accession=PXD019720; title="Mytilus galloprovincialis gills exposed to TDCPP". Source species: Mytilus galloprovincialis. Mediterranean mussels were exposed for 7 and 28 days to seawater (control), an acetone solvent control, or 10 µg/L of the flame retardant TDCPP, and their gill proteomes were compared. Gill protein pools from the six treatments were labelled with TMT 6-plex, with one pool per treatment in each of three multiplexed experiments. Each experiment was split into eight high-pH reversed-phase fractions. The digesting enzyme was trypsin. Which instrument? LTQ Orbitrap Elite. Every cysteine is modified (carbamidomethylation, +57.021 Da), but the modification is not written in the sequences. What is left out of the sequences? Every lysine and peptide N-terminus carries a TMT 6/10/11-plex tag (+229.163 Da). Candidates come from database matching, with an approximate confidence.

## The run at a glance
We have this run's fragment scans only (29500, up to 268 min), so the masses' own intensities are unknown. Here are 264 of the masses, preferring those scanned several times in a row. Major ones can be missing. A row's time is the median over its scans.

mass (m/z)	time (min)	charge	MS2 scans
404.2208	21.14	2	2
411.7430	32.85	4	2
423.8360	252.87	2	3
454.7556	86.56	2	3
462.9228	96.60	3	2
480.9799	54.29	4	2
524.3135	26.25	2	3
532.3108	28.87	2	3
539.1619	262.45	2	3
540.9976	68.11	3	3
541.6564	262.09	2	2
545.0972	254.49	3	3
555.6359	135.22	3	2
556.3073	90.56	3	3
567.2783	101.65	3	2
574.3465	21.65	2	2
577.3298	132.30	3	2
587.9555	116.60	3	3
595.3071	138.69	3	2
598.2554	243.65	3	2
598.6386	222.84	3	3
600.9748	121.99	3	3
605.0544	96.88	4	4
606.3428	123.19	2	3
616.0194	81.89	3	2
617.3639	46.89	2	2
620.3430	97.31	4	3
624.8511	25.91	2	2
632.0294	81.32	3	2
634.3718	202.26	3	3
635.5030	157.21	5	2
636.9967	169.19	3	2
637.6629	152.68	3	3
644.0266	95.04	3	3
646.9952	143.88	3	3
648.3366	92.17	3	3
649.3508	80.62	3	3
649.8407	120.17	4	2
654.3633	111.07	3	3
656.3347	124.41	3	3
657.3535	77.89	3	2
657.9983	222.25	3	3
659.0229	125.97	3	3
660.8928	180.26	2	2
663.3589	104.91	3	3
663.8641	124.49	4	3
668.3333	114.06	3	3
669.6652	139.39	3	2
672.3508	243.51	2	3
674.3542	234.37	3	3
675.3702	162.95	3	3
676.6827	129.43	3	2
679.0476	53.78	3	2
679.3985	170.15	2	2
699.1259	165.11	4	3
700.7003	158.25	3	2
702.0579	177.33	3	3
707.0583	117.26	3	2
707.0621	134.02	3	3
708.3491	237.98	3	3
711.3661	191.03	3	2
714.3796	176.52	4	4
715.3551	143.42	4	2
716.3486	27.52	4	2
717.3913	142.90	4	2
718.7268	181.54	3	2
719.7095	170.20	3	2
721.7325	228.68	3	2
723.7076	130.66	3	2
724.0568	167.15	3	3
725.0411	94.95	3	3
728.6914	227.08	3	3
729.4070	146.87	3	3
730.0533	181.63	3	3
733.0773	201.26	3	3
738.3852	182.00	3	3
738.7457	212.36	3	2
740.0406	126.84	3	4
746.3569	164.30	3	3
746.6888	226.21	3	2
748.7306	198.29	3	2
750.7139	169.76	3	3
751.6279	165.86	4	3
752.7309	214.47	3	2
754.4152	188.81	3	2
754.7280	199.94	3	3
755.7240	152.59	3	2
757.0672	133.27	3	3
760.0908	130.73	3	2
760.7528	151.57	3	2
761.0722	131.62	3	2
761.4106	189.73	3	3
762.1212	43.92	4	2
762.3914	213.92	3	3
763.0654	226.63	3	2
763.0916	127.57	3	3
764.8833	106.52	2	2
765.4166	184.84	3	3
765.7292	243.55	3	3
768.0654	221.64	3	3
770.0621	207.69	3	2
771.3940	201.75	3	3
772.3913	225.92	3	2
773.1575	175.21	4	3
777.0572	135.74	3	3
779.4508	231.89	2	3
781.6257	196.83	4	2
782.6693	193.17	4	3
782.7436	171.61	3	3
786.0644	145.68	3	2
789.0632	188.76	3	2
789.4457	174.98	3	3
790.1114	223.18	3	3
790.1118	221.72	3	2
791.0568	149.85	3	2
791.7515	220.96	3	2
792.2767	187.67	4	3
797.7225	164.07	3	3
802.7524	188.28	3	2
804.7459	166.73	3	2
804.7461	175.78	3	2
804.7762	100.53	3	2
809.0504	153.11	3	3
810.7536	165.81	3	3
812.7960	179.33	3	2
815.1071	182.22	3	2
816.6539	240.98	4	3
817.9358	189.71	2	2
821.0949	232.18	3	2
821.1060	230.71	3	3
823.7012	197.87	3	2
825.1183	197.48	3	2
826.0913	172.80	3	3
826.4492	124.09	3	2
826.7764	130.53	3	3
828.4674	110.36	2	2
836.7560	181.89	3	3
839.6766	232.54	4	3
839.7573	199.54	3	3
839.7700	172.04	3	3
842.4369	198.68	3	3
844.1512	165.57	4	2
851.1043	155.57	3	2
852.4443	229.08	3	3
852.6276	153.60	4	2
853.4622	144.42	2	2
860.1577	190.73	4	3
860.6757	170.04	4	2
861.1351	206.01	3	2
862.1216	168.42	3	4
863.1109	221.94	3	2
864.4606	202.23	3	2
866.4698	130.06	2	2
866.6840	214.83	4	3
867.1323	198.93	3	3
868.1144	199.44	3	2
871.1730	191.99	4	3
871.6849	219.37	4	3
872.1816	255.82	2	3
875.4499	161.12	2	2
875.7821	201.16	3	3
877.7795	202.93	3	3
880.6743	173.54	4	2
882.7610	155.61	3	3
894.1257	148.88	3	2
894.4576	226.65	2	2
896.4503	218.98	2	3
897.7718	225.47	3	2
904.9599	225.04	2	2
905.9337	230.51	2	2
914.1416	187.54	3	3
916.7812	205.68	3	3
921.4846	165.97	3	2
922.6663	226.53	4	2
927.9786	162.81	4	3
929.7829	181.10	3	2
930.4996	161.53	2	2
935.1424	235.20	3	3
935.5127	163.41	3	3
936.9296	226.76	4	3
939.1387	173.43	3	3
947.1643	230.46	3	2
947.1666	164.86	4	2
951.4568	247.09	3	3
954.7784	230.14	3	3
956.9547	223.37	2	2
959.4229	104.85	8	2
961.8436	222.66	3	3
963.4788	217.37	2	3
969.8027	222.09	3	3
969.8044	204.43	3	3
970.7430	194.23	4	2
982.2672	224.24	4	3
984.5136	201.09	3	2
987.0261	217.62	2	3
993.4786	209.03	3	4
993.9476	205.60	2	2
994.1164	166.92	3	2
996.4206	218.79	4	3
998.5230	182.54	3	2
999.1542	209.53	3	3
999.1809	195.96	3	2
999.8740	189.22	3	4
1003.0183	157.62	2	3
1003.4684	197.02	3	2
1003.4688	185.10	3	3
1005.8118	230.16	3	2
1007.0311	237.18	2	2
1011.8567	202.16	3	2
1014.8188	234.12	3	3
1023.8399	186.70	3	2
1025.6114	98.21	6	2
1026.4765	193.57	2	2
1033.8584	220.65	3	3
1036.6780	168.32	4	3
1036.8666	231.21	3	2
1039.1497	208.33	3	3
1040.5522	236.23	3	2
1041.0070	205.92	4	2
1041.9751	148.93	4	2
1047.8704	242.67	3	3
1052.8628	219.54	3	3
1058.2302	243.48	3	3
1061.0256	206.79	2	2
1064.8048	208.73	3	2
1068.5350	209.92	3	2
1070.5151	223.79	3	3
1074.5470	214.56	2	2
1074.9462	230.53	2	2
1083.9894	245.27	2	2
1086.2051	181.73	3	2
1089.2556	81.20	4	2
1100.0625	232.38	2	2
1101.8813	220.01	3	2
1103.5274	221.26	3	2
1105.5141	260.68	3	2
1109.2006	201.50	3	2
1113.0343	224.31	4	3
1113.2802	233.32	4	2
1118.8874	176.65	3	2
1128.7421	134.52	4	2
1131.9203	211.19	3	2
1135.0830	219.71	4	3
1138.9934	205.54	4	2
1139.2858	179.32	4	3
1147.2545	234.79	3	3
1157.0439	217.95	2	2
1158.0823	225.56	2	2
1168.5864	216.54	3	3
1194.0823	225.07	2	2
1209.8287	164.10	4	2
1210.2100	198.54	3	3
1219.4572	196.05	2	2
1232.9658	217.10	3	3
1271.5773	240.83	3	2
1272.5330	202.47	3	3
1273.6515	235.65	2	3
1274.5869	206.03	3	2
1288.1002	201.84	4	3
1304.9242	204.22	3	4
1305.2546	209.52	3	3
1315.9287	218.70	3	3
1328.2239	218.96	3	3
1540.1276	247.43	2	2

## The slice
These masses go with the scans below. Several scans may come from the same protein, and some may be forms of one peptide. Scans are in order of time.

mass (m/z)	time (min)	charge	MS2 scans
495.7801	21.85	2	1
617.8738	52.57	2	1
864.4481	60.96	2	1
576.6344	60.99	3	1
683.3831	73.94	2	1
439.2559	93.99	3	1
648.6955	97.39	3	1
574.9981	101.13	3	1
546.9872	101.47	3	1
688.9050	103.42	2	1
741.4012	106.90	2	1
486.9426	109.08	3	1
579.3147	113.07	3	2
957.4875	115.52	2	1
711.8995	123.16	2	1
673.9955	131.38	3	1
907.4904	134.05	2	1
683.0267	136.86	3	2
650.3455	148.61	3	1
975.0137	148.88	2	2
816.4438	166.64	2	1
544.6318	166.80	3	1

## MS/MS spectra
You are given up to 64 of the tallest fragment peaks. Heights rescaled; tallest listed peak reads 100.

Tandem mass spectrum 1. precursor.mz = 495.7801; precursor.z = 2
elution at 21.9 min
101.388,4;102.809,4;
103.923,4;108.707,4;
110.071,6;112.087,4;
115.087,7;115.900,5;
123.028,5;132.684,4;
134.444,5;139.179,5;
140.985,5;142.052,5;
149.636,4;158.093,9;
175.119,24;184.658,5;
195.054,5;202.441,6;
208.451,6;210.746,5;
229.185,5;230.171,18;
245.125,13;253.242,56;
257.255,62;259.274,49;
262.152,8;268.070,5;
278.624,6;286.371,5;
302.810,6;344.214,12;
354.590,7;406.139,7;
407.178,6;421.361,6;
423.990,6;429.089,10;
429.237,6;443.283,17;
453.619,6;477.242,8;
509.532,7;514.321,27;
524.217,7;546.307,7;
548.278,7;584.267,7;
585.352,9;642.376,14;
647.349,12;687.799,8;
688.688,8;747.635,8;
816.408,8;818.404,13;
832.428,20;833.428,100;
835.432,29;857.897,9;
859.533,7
First choice: NVAAGSSR - confident
Peaks accounted for: imm R-NH3 112.087, y1-NH3 158.093, y1 175.119, cleaved tag 230.171, y2-NH3 245.125, y2 262.152, b1 344.214, b2 443.283, y5 477.242, b3 514.321, y6 548.278, b4 585.352, b5 642.376, y7 647.349

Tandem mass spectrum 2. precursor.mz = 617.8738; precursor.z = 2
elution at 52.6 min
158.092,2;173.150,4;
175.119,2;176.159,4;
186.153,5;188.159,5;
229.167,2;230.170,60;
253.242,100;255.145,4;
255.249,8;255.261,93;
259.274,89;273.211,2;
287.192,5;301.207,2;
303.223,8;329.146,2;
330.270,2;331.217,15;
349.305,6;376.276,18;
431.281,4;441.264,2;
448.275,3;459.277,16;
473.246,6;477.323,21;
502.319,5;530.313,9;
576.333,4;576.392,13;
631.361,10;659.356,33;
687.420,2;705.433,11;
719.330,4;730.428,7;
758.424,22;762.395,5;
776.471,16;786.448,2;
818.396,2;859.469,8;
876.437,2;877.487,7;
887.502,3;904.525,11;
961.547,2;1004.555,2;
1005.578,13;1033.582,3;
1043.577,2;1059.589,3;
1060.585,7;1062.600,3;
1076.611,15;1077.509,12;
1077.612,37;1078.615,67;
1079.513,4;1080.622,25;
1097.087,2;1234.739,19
First choice: TQAEVTK - confident
Peaks accounted for: cleaved tag 230.170, a1 303.223, QAE internal 329.146, b1 331.217, y1 376.276, a2 431.281, b2-H2O 441.264, b2 459.277, y2 477.323, a3 502.319, b3 530.313, y3 576.392, a4 631.361, b4 659.356, y4-H2O 687.420, y4 705.433, a5 730.428, b5 758.424, y5 776.471, b6 859.469, y6-NH3 887.502, y6 904.525, parent 1234.739
Probable second peptide in the scan: AFQADNSPR (2+), giving y1 175.119, b2 448.275, y4 473.246, b3 576.333, b5 762.395, b6 876.437

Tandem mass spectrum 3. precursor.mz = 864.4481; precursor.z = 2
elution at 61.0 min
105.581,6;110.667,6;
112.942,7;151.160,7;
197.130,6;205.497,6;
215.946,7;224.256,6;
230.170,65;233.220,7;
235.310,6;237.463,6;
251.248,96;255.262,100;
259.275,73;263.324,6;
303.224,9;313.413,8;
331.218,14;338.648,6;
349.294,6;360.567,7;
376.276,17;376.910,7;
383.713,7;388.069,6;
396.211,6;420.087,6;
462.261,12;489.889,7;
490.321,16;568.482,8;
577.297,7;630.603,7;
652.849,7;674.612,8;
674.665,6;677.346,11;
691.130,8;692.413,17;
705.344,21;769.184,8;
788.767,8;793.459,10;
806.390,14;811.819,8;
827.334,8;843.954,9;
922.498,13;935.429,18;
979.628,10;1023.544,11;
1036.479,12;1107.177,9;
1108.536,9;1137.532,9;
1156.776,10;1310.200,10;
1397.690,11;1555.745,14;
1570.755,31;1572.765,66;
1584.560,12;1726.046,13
First choice: TMNETETTTNK - confident
Peaks accounted for: cleaved tag 230.170, a1 303.224, b1 331.218, y1 376.276, b2 462.261, y2 490.321, a4 677.346, y4 692.413, b4 705.344, y5 793.459, b5 806.390, y6 922.498, b6 935.429, y7 1023.544, b7 1036.479, b8 1137.532, y10 1397.690

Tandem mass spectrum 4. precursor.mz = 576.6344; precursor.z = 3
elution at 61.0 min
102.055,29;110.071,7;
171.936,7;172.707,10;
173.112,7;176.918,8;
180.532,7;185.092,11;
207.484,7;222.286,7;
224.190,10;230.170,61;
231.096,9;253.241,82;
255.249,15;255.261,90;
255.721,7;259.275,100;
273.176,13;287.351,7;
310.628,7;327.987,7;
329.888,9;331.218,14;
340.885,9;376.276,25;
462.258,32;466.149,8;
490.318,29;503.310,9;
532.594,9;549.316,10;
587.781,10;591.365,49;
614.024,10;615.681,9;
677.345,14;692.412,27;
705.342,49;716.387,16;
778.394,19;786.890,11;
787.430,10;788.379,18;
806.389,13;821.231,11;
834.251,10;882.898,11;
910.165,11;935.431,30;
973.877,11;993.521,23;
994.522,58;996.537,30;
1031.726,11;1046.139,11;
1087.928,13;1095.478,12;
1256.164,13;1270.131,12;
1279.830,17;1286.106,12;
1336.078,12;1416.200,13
The same neutral mass as scan 3, in a different charge state and at about the same time. Shared peaks include scan 3's b1, b2, b4, b5, b6, y1, y2 and y4.
First choice: TMNETETTTNK - confident
Peaks accounted for: imm E 102.055, cleaved tag 230.170, b1 331.218, y1 376.276, b2 462.258, y2 490.318, y3 591.365, a4 677.345, y4 692.412, b4 705.342, a5 778.394, b5-H2O 788.379, b5 806.389, b6 935.431

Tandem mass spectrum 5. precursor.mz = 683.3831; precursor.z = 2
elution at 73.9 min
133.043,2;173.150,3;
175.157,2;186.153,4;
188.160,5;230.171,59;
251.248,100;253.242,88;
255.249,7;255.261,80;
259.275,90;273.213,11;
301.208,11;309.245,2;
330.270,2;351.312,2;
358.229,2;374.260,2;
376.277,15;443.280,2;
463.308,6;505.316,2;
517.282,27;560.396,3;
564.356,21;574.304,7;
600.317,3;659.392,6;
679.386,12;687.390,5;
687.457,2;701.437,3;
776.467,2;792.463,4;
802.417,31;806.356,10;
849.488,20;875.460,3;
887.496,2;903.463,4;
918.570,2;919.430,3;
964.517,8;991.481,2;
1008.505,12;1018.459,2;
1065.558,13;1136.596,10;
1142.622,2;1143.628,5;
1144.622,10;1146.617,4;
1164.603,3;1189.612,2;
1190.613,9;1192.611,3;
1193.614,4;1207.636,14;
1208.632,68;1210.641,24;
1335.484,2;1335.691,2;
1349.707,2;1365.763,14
First choice: ATDGLDTSK - confident
Peaks accounted for: cleaved tag 230.171, a1 273.213, b1 301.208, a2 374.260, y1 376.277, y2 463.308, b3 517.282, y3 564.356, b4 574.304, a5 659.392, y4 679.386, b5 687.390, y5 792.463, b6 802.417, y6 849.488, b7 903.463, y7 964.517, y8 1065.558, parent 1365.763

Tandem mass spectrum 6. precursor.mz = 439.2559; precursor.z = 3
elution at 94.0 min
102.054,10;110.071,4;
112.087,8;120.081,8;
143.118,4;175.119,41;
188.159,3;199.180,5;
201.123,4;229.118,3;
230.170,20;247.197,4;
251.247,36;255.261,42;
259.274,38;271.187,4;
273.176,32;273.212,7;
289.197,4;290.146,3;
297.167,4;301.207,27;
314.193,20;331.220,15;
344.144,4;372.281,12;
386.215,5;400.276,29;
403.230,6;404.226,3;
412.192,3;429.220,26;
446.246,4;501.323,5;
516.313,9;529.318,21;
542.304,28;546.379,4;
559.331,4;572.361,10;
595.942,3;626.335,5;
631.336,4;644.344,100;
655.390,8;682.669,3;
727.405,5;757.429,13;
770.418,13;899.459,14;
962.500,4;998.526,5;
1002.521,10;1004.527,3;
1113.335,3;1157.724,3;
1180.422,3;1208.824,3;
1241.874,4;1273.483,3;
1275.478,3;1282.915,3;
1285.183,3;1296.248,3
First choice: AVEDLIDRR - confident
Peaks accounted for: imm E 102.054, imm R-NH3 112.087, y1 175.119, VE-CO internal 201.123, VE internal 229.118, cleaved tag 230.170, a1 273.212, b1 301.207, y2-NH3 314.193, y2 331.220, VED internal 344.144, a2 372.281, b2 400.276, y3-NH3 429.220, y3 446.246, a3 501.323, b3 529.318, y4-NH3 542.304, y4 559.331, b4-H2O 626.335, b4 644.344, y5-NH3 655.390, b5 757.429, y6-NH3 770.418, y7-NH3 899.459, y8-NH3 998.526

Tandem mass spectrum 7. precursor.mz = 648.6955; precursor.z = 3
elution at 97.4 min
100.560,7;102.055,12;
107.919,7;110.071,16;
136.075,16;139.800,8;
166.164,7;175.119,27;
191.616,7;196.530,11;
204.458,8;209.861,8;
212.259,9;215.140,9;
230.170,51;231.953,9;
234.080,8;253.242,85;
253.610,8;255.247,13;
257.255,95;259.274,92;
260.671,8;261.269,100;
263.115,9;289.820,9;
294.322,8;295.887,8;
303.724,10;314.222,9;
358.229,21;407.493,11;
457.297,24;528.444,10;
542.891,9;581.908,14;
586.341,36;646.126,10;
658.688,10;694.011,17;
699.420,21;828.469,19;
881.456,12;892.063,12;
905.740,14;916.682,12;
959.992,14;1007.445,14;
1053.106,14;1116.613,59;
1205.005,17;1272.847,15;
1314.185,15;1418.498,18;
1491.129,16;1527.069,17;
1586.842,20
First choice: QVELEPDGSDKLR - fairly confident
Peaks accounted for: imm E 102.055, y1 175.119, cleaved tag 230.170, b1 358.229, b2 457.297, b3 586.341, b4 699.420, b5 828.469, y8 1116.613, y12 1586.842

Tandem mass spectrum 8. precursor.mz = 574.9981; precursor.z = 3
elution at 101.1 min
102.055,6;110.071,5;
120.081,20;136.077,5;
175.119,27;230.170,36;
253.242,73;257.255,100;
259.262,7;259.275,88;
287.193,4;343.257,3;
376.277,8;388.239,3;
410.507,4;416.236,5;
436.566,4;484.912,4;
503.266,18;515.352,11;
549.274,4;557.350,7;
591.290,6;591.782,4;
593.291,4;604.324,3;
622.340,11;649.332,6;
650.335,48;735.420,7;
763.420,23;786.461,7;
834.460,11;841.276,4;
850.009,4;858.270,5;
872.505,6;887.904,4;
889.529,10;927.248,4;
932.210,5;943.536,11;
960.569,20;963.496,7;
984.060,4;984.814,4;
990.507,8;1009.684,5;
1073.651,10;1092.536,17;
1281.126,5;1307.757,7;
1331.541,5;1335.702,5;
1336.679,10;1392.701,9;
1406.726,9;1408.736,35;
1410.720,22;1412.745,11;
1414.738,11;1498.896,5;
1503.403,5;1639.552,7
First choice: GESFIAEEVKR - confident
Peaks accounted for: imm E 102.055, imm F 120.081, y1 175.119, cleaved tag 230.170, b1 287.193, a2 388.239, b2 416.236, b3 503.266, y2-NH3 515.352, a4 622.340, b4 650.335, a5 735.420, b5 763.420, b6 834.460, y5-NH3 872.505, y5 889.529, y6-NH3 943.536, y6 960.569, b7 963.496, y7 1073.651, b8 1092.536, y9 1307.757

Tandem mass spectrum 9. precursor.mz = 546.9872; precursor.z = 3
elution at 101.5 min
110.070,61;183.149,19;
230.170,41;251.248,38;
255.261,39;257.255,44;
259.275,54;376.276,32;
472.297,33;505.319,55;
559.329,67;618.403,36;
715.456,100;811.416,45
First choice: IESHDLPIEK - confident
Peaks accounted for: imm H 110.070, cleaved tag 230.170, y1 376.276, b2 472.297, y2 505.319, b3 559.329, y3 618.403, y4 715.456, b5 811.416

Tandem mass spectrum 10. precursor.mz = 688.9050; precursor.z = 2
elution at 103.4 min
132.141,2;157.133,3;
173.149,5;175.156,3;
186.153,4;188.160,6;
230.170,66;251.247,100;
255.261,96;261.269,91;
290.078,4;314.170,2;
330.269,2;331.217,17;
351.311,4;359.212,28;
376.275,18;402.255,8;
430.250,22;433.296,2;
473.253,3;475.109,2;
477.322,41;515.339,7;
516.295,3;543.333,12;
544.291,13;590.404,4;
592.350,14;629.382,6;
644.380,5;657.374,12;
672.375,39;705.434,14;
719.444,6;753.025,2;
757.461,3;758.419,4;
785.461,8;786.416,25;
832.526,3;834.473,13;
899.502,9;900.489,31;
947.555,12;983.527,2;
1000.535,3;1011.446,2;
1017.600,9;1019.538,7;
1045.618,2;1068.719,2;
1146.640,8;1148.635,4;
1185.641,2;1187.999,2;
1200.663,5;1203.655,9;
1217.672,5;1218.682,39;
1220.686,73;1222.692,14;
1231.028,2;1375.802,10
First choice: EALEIDTK - confident
Peaks accounted for: cleaved tag 230.170, ALE internal 314.170, a1 331.217, b1 359.212, y1 376.275, a2 402.255, b2 430.250, y2 477.322, a3 515.339, b3 543.333, y3 592.350, a4 644.380, b4 672.375, y4 705.434, a5 757.461, b5 785.461, y5 834.473, b6 900.489, y6 947.555, b7-H2O 983.527

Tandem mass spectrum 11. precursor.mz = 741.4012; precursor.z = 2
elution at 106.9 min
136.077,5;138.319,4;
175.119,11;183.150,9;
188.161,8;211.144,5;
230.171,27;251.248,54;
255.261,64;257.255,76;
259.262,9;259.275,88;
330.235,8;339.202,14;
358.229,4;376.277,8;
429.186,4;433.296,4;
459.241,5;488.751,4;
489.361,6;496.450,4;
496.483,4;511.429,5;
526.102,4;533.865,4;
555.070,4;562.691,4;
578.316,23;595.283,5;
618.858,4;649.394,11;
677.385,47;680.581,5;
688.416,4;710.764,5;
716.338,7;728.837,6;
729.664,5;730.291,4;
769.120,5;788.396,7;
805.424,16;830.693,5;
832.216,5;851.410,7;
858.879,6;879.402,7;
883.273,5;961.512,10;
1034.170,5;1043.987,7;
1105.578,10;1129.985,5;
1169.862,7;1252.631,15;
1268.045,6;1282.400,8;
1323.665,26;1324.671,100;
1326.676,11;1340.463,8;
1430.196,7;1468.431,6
First choice: GAYGVPIQYER - confident
Peaks accounted for: imm Y 136.077, y1 175.119, cleaved tag 230.171, a2 330.235, b2 358.229, b4 578.316, y4 595.283, b5 677.385, y6-NH3 788.396, y6 805.424, y8 961.512

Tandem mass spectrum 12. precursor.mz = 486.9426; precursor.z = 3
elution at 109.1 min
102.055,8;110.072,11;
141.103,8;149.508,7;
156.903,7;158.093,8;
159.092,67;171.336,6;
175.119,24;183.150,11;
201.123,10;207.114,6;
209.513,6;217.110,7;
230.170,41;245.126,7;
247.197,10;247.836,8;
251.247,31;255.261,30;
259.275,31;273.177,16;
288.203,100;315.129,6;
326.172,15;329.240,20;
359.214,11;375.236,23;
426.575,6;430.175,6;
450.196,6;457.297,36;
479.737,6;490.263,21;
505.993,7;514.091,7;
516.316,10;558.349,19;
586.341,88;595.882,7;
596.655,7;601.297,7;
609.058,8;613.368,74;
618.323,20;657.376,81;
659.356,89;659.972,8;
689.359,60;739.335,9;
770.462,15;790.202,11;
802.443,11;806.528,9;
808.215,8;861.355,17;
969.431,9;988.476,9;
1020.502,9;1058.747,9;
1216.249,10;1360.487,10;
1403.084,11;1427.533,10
First choice: VQEALAQDISR - confident
Peaks accounted for: imm E 102.055, y1-NH3 158.093, y1 175.119, cleaved tag 230.170, y2-NH3 245.126, AQD internal 315.129, b1 329.240, y3 375.236, b2 457.297, y4 490.263, a3 558.349, b3 586.341, y5-NH3 601.297, y5 618.323, b4 657.376, y6 689.359, b5 770.462, y7 802.443

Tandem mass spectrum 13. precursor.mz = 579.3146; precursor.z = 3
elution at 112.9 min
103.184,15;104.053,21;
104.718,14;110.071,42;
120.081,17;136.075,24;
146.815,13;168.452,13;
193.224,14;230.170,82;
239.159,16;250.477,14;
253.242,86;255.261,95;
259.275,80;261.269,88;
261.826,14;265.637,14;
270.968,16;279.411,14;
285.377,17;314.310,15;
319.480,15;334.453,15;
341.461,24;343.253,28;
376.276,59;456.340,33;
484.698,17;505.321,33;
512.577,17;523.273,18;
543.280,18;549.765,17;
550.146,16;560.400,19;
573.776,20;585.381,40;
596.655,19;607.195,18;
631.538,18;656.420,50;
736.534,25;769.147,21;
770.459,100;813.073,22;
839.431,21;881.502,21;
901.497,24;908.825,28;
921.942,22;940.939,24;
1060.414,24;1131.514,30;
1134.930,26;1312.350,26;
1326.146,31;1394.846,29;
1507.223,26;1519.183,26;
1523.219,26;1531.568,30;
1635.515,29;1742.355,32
First choice: LLEANMSNEEK - confident
Peaks accounted for: imm M 104.053, cleaved tag 230.170, b1 343.253, y1 376.276, b2 456.340, y2 505.321, b3 585.381, b4 656.420, b5 770.459, b6 901.497

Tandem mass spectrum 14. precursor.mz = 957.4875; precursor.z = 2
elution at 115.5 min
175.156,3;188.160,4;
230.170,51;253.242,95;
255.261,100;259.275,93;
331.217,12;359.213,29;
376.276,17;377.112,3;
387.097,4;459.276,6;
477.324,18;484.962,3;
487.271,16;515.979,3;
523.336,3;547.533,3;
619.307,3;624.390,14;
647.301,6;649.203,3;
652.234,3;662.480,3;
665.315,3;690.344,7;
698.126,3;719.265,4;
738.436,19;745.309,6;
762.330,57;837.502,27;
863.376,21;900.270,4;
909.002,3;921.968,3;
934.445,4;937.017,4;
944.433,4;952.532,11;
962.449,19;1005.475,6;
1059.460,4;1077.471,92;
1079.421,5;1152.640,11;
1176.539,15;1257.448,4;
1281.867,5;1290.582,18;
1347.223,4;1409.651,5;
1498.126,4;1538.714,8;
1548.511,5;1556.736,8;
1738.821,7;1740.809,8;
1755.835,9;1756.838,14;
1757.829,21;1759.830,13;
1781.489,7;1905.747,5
First choice: EQCDTVDVNFTK - confident
Peaks accounted for: cleaved tag 230.170, a1 331.217, b1 359.213, y1 376.276, CDT internal 377.112, a2 459.276, y2 477.324, b2 487.271, a3 619.307, y3 624.390, b3 647.301, y4 738.436, b4-NH3 745.309, b4 762.330, y5 837.502, b5 863.376, a6 934.445, b6-H2O 944.433, y6 952.532, b6 962.449, b7-H2O 1059.460, b7 1077.471, y8 1152.640, b8 1176.539, b9 1290.582

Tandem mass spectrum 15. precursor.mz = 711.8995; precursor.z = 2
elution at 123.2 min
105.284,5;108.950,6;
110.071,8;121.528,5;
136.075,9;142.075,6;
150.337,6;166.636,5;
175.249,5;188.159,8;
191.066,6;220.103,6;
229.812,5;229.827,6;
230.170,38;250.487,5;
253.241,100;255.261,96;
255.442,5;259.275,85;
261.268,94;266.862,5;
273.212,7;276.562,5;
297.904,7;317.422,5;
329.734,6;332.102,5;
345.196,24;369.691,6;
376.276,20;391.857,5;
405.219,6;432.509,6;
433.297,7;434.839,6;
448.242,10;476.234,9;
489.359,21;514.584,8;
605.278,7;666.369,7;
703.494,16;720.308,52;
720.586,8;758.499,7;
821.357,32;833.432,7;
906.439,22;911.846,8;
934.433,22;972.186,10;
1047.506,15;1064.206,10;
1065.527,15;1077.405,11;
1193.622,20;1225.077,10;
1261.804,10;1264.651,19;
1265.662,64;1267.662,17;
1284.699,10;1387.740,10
First choice: DMEDTILK - confident
Peaks accounted for: cleaved tag 230.170, b1 345.196, y1 376.276, a2 448.242, b2 476.234, y2 489.359, b3 605.278, y4 703.494, b4 720.308, b5 821.357, a6 906.439, b6 934.433, b7 1047.506

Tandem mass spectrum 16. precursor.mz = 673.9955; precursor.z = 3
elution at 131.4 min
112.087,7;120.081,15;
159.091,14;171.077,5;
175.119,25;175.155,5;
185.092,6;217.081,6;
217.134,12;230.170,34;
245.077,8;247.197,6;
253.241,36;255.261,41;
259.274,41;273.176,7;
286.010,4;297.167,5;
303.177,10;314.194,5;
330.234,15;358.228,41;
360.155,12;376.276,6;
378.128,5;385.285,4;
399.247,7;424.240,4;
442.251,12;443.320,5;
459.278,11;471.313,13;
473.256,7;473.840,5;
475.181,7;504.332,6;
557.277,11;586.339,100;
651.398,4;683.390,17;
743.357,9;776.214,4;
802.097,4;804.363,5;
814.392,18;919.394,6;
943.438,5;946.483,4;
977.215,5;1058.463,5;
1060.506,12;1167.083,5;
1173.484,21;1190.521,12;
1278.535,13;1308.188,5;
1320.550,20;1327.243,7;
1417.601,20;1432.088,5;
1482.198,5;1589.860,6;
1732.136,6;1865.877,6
First choice: QIDPFDDEAWDQRR - confident
Peaks accounted for: imm R-NH3 112.087, imm F 120.081, imm W 159.091, y1 175.119, DE-CO internal 217.081, cleaved tag 230.170, DE internal 245.077, y2-NH3 314.194, a1 330.234, b1 358.228, DPF internal 360.155, FDD internal 378.128, y3-NH3 442.251, a2 443.320, y3 459.278, b2 471.313, DPFD internal 475.181, y4-NH3 557.277, b3 586.339, b4 683.390, y5-NH3 743.357, y6-NH3 814.392, y7-NH3 943.438, y8-NH3 1058.463, b7 1060.506, y9-NH3 1173.484, y9 1190.521, y10-NH3 1320.550, y11-NH3 1417.601

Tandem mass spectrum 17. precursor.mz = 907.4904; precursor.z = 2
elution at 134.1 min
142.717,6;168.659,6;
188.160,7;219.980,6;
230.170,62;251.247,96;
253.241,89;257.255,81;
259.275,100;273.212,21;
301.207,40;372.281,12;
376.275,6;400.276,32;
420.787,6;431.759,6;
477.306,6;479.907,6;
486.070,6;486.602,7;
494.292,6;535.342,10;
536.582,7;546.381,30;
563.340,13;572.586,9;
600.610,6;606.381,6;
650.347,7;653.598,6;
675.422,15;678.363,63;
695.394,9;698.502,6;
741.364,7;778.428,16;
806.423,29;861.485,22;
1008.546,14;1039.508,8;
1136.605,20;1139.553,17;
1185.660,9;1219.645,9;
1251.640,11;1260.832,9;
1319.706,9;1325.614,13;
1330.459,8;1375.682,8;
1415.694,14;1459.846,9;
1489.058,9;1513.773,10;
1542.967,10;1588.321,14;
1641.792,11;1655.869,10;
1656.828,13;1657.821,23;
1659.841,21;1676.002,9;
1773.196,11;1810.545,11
First choice: AVYDQFGEEGLK - confident
Peaks accounted for: cleaved tag 230.170, a1 273.212, b1 301.207, a2 372.281, y1 376.275, b2 400.276, a3 535.342, y3 546.381, b3 563.340, y4 675.422, b4 678.363, a5 778.428, b5 806.423, y6 861.485, y7 1008.546, y8 1136.605, b8 1139.553, y9 1251.640, b10 1325.614, y11 1513.773

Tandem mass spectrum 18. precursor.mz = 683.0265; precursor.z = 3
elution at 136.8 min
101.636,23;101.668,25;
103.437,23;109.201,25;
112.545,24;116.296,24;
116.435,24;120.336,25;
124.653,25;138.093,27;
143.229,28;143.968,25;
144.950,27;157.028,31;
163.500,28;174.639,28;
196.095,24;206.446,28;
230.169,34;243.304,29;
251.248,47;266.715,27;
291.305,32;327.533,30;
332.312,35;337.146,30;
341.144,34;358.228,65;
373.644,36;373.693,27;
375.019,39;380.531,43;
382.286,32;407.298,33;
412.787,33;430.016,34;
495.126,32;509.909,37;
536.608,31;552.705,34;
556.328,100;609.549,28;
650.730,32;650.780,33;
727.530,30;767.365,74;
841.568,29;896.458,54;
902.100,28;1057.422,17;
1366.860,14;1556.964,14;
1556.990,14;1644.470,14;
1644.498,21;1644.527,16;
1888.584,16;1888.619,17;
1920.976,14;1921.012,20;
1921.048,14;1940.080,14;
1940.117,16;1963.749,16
First choice: QPTPNELATVSNYVER - fairly confident
Peaks accounted for: cleaved tag 230.169, b1 358.228, b3 556.328, y6 767.365, b6 896.458

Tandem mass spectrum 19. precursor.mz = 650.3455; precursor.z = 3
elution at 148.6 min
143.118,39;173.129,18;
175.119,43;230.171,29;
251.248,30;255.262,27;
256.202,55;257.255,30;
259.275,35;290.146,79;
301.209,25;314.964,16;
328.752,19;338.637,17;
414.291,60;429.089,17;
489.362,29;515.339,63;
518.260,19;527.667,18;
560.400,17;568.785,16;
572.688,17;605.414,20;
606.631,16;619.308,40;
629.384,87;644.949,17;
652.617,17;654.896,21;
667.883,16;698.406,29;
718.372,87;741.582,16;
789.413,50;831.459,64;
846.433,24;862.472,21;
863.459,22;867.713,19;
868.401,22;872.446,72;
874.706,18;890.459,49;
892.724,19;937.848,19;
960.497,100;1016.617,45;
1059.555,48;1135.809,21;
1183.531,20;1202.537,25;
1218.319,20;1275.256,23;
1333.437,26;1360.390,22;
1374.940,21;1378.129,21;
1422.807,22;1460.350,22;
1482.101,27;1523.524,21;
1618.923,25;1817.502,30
First choice: ALTNCTVEIVTLDDR - confident
Peaks accounted for: y1 175.119, cleaved tag 230.171, y2 290.146, b1 301.209, b2 414.291, b3 515.339, y4 518.260, y5 619.308, b4 629.384, y6 718.372, b5 789.413, y7 831.459, b6-H2O 872.446, b6 890.459, y8 960.497

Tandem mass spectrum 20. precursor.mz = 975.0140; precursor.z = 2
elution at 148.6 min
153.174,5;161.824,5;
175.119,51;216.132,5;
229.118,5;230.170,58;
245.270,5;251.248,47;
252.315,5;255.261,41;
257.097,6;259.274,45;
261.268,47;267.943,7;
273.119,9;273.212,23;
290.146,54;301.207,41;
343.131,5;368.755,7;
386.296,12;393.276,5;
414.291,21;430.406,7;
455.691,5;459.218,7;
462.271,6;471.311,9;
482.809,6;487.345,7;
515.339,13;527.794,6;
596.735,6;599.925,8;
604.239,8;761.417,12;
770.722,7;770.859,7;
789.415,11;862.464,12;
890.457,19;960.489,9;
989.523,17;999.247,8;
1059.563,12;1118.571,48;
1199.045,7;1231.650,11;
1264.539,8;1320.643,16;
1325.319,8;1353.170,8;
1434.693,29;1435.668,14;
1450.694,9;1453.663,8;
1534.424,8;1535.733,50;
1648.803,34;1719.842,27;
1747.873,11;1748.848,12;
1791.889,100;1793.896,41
The same neutral mass as scan 19, in a different charge state and at about the same time. Recurring here: scan 19's b1, b2, b3, b5, b6, y1, y2 and y8.
First choice: ALTNCTVEIVTLDDR - confident
Peaks accounted for: y1 175.119, VE internal 229.118, cleaved tag 230.170, y2-NH3 273.119, a1 273.212, y2 290.146, b1 301.207, a2 386.296, b2 414.291, a3 487.345, b3 515.339, a5 761.417, b5 789.415, a6 862.464, b6 890.457, y8 960.489, b7 989.523, y9 1059.563, b8 1118.571, b9 1231.650, y11 1320.643, y12 1434.693, y13 1535.733, y14 1648.803

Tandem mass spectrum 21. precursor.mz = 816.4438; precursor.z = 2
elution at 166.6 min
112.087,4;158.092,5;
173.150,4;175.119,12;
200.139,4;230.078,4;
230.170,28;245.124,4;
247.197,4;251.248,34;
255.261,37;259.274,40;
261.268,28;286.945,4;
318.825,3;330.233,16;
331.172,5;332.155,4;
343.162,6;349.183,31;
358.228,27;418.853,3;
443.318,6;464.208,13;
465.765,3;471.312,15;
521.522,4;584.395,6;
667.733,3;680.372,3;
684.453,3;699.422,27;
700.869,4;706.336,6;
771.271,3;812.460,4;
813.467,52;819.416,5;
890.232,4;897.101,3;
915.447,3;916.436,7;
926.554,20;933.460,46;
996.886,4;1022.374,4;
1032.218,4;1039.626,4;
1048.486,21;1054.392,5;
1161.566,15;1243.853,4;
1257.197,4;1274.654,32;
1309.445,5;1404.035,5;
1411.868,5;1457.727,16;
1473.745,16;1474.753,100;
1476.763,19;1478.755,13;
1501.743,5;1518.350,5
First choice: QLIDNILEDSSR - confident
Peaks accounted for: imm R-NH3 112.087, y1-NH3 158.092, y1 175.119, DN internal 230.078, cleaved tag 230.170, y2-NH3 245.124, a1 330.233, y3-H2O 331.172, y3-NH3 332.155, IDN internal 343.162, y3 349.183, b1 358.228, a2 443.318, y4 464.208, b2 471.312, b3 584.395, b4 699.422, y6 706.336, b5 813.467, y7 819.416, y8-H2O 915.447, y8-NH3 916.436, b6 926.554, y8 933.460, b7 1039.626, y9 1048.486, y10 1161.566, y11 1274.654

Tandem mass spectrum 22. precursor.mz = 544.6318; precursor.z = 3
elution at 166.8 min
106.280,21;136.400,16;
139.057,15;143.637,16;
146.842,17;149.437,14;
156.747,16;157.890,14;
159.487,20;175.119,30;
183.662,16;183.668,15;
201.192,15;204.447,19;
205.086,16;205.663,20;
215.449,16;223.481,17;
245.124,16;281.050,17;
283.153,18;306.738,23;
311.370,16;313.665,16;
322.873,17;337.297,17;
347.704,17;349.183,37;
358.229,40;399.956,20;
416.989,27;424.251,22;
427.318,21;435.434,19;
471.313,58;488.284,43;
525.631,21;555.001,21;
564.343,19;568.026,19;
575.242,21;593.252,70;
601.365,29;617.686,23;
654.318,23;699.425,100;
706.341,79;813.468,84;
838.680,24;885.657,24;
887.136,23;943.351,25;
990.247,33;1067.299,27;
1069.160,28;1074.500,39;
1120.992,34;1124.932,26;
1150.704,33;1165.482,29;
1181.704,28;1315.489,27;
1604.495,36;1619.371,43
Same neutral mass as scan 21, at another charge and at about the same time. The peaks in common include that scan's b1, b2, b4, b5, y1, y3 and y6.
First choice: QLIDNILEDSSR - confident
Peaks accounted for: y1 175.119, y2-NH3 245.124, y3 349.183, b1 358.229, b2 471.313, y5-H2O 575.242, y5 593.252, b4 699.425, y6 706.341, b5 813.468

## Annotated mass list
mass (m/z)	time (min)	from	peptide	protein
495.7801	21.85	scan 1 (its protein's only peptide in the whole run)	NVAAGSSR	VWFA domain-containing protein (A0A8B6E074) (rests on one peptide)
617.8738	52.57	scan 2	TQAEVTK	Tektin (A0A8B6FPY5)
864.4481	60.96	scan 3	TMNETETTTNK	Tektin (A0A8B6FPY5)
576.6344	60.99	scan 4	TMNETETTTNK	Tektin (A0A8B6FPY5)
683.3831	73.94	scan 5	ATDGLDTSK	WD repeat-containing protein 63 (A0A8B6FPZ4)
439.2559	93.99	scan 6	AVEDLIDRR	Meiosis-specific nuclear structural protein 1 (A0A8B6FQY4)
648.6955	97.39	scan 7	QVELEPDGSDKLR	Ubiquitin carboxyl-terminal hydrolase 7 (A0A8B6CAT0)
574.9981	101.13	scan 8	GESFIAEEVKR	Endoplasmic reticulum resident protein 29 (A0A8B6FHR2)
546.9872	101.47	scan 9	IESHDLPIEK	Ubiquitin carboxyl-terminal hydrolase 7 (A0A8B6CAT0)
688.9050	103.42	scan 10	EALEIDTK	Tektin (A0A8B6FPY5)
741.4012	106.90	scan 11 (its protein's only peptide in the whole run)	GAYGVPIQYER	E3 ubiquitin-protein ligase (A0A8B6GSM7) (rests on one peptide)
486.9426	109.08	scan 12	VQEALAQDISR	Meiosis-specific nuclear structural protein 1 (A0A8B6FQY4)
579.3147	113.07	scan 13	LLEANMSNEEK	Meiosis-specific nuclear structural protein 1 (A0A8B6FQY4)
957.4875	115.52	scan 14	EQCDTVDVNFTK	Tektin (A0A8B6FPY5)
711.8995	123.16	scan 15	DMEDTILK	Meiosis-specific nuclear structural protein 1 (A0A8B6FQY4)
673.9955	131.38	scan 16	QIDPFDDEAWDQRR	Meiosis-specific nuclear structural protein 1 (A0A8B6FQY4)
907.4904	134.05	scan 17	AVYDQFGEEGLK	DnaJ homolog subfamily B member 13 (A0A8B6DBX9)
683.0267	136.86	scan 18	QPTPNELATVSNYVER	WD repeat-containing protein 63 (A0A8B6FPZ4)
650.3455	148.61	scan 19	ALTNCTVEIVTLDDR	DnaJ homolog subfamily B member 13 (A0A8B6DBX9)
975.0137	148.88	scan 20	ALTNCTVEIVTLDDR	DnaJ homolog subfamily B member 13 (A0A8B6DBX9)
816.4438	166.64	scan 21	QLIDNILEDSSR	Tektin (A0A8B6FPY5)
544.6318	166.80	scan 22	QLIDNILEDSSR	Tektin (A0A8B6FPY5)

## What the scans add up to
- Scans 2, 3, 4, 10, 14, 21 and 22: 5 peptides of Tektin (MGAL_10B089700, A0A8B6FPY5). These scans cover residues 86-103, 222-229, 282-293 and 297-308 of its 449 residues.
- Scans 5 and 18: 2 peptides of WD repeat-containing protein 63 (MGAL_10B057139, A0A8B6FPZ4). These scans cover residues 671-679 and 873-888 of its 966 residues.
- Scans 6, 12, 13, 15 and 16: 5 peptides of Meiosis-specific nuclear structural protein 1 (MGAL_10B002829, A0A8B6FQY4). These scans cover residues 38-48, 66-73, 333-343, 442-450 and 524-537 of its 537 residues.
- Scans 7 and 9: 2 peptides of Ubiquitin carboxyl-terminal hydrolase 7 (MGAL_10B065698, A0A8B6CAT0). These scans cover residues 743-752 and 926-938 of its 1104 residues.
- Scans 17, 19 and 20: 2 peptides of DnaJ homolog subfamily B member 13 (MGAL_10B056970, A0A8B6DBX9). These scans cover residues 63-74 and 242-256 of its 317 residues.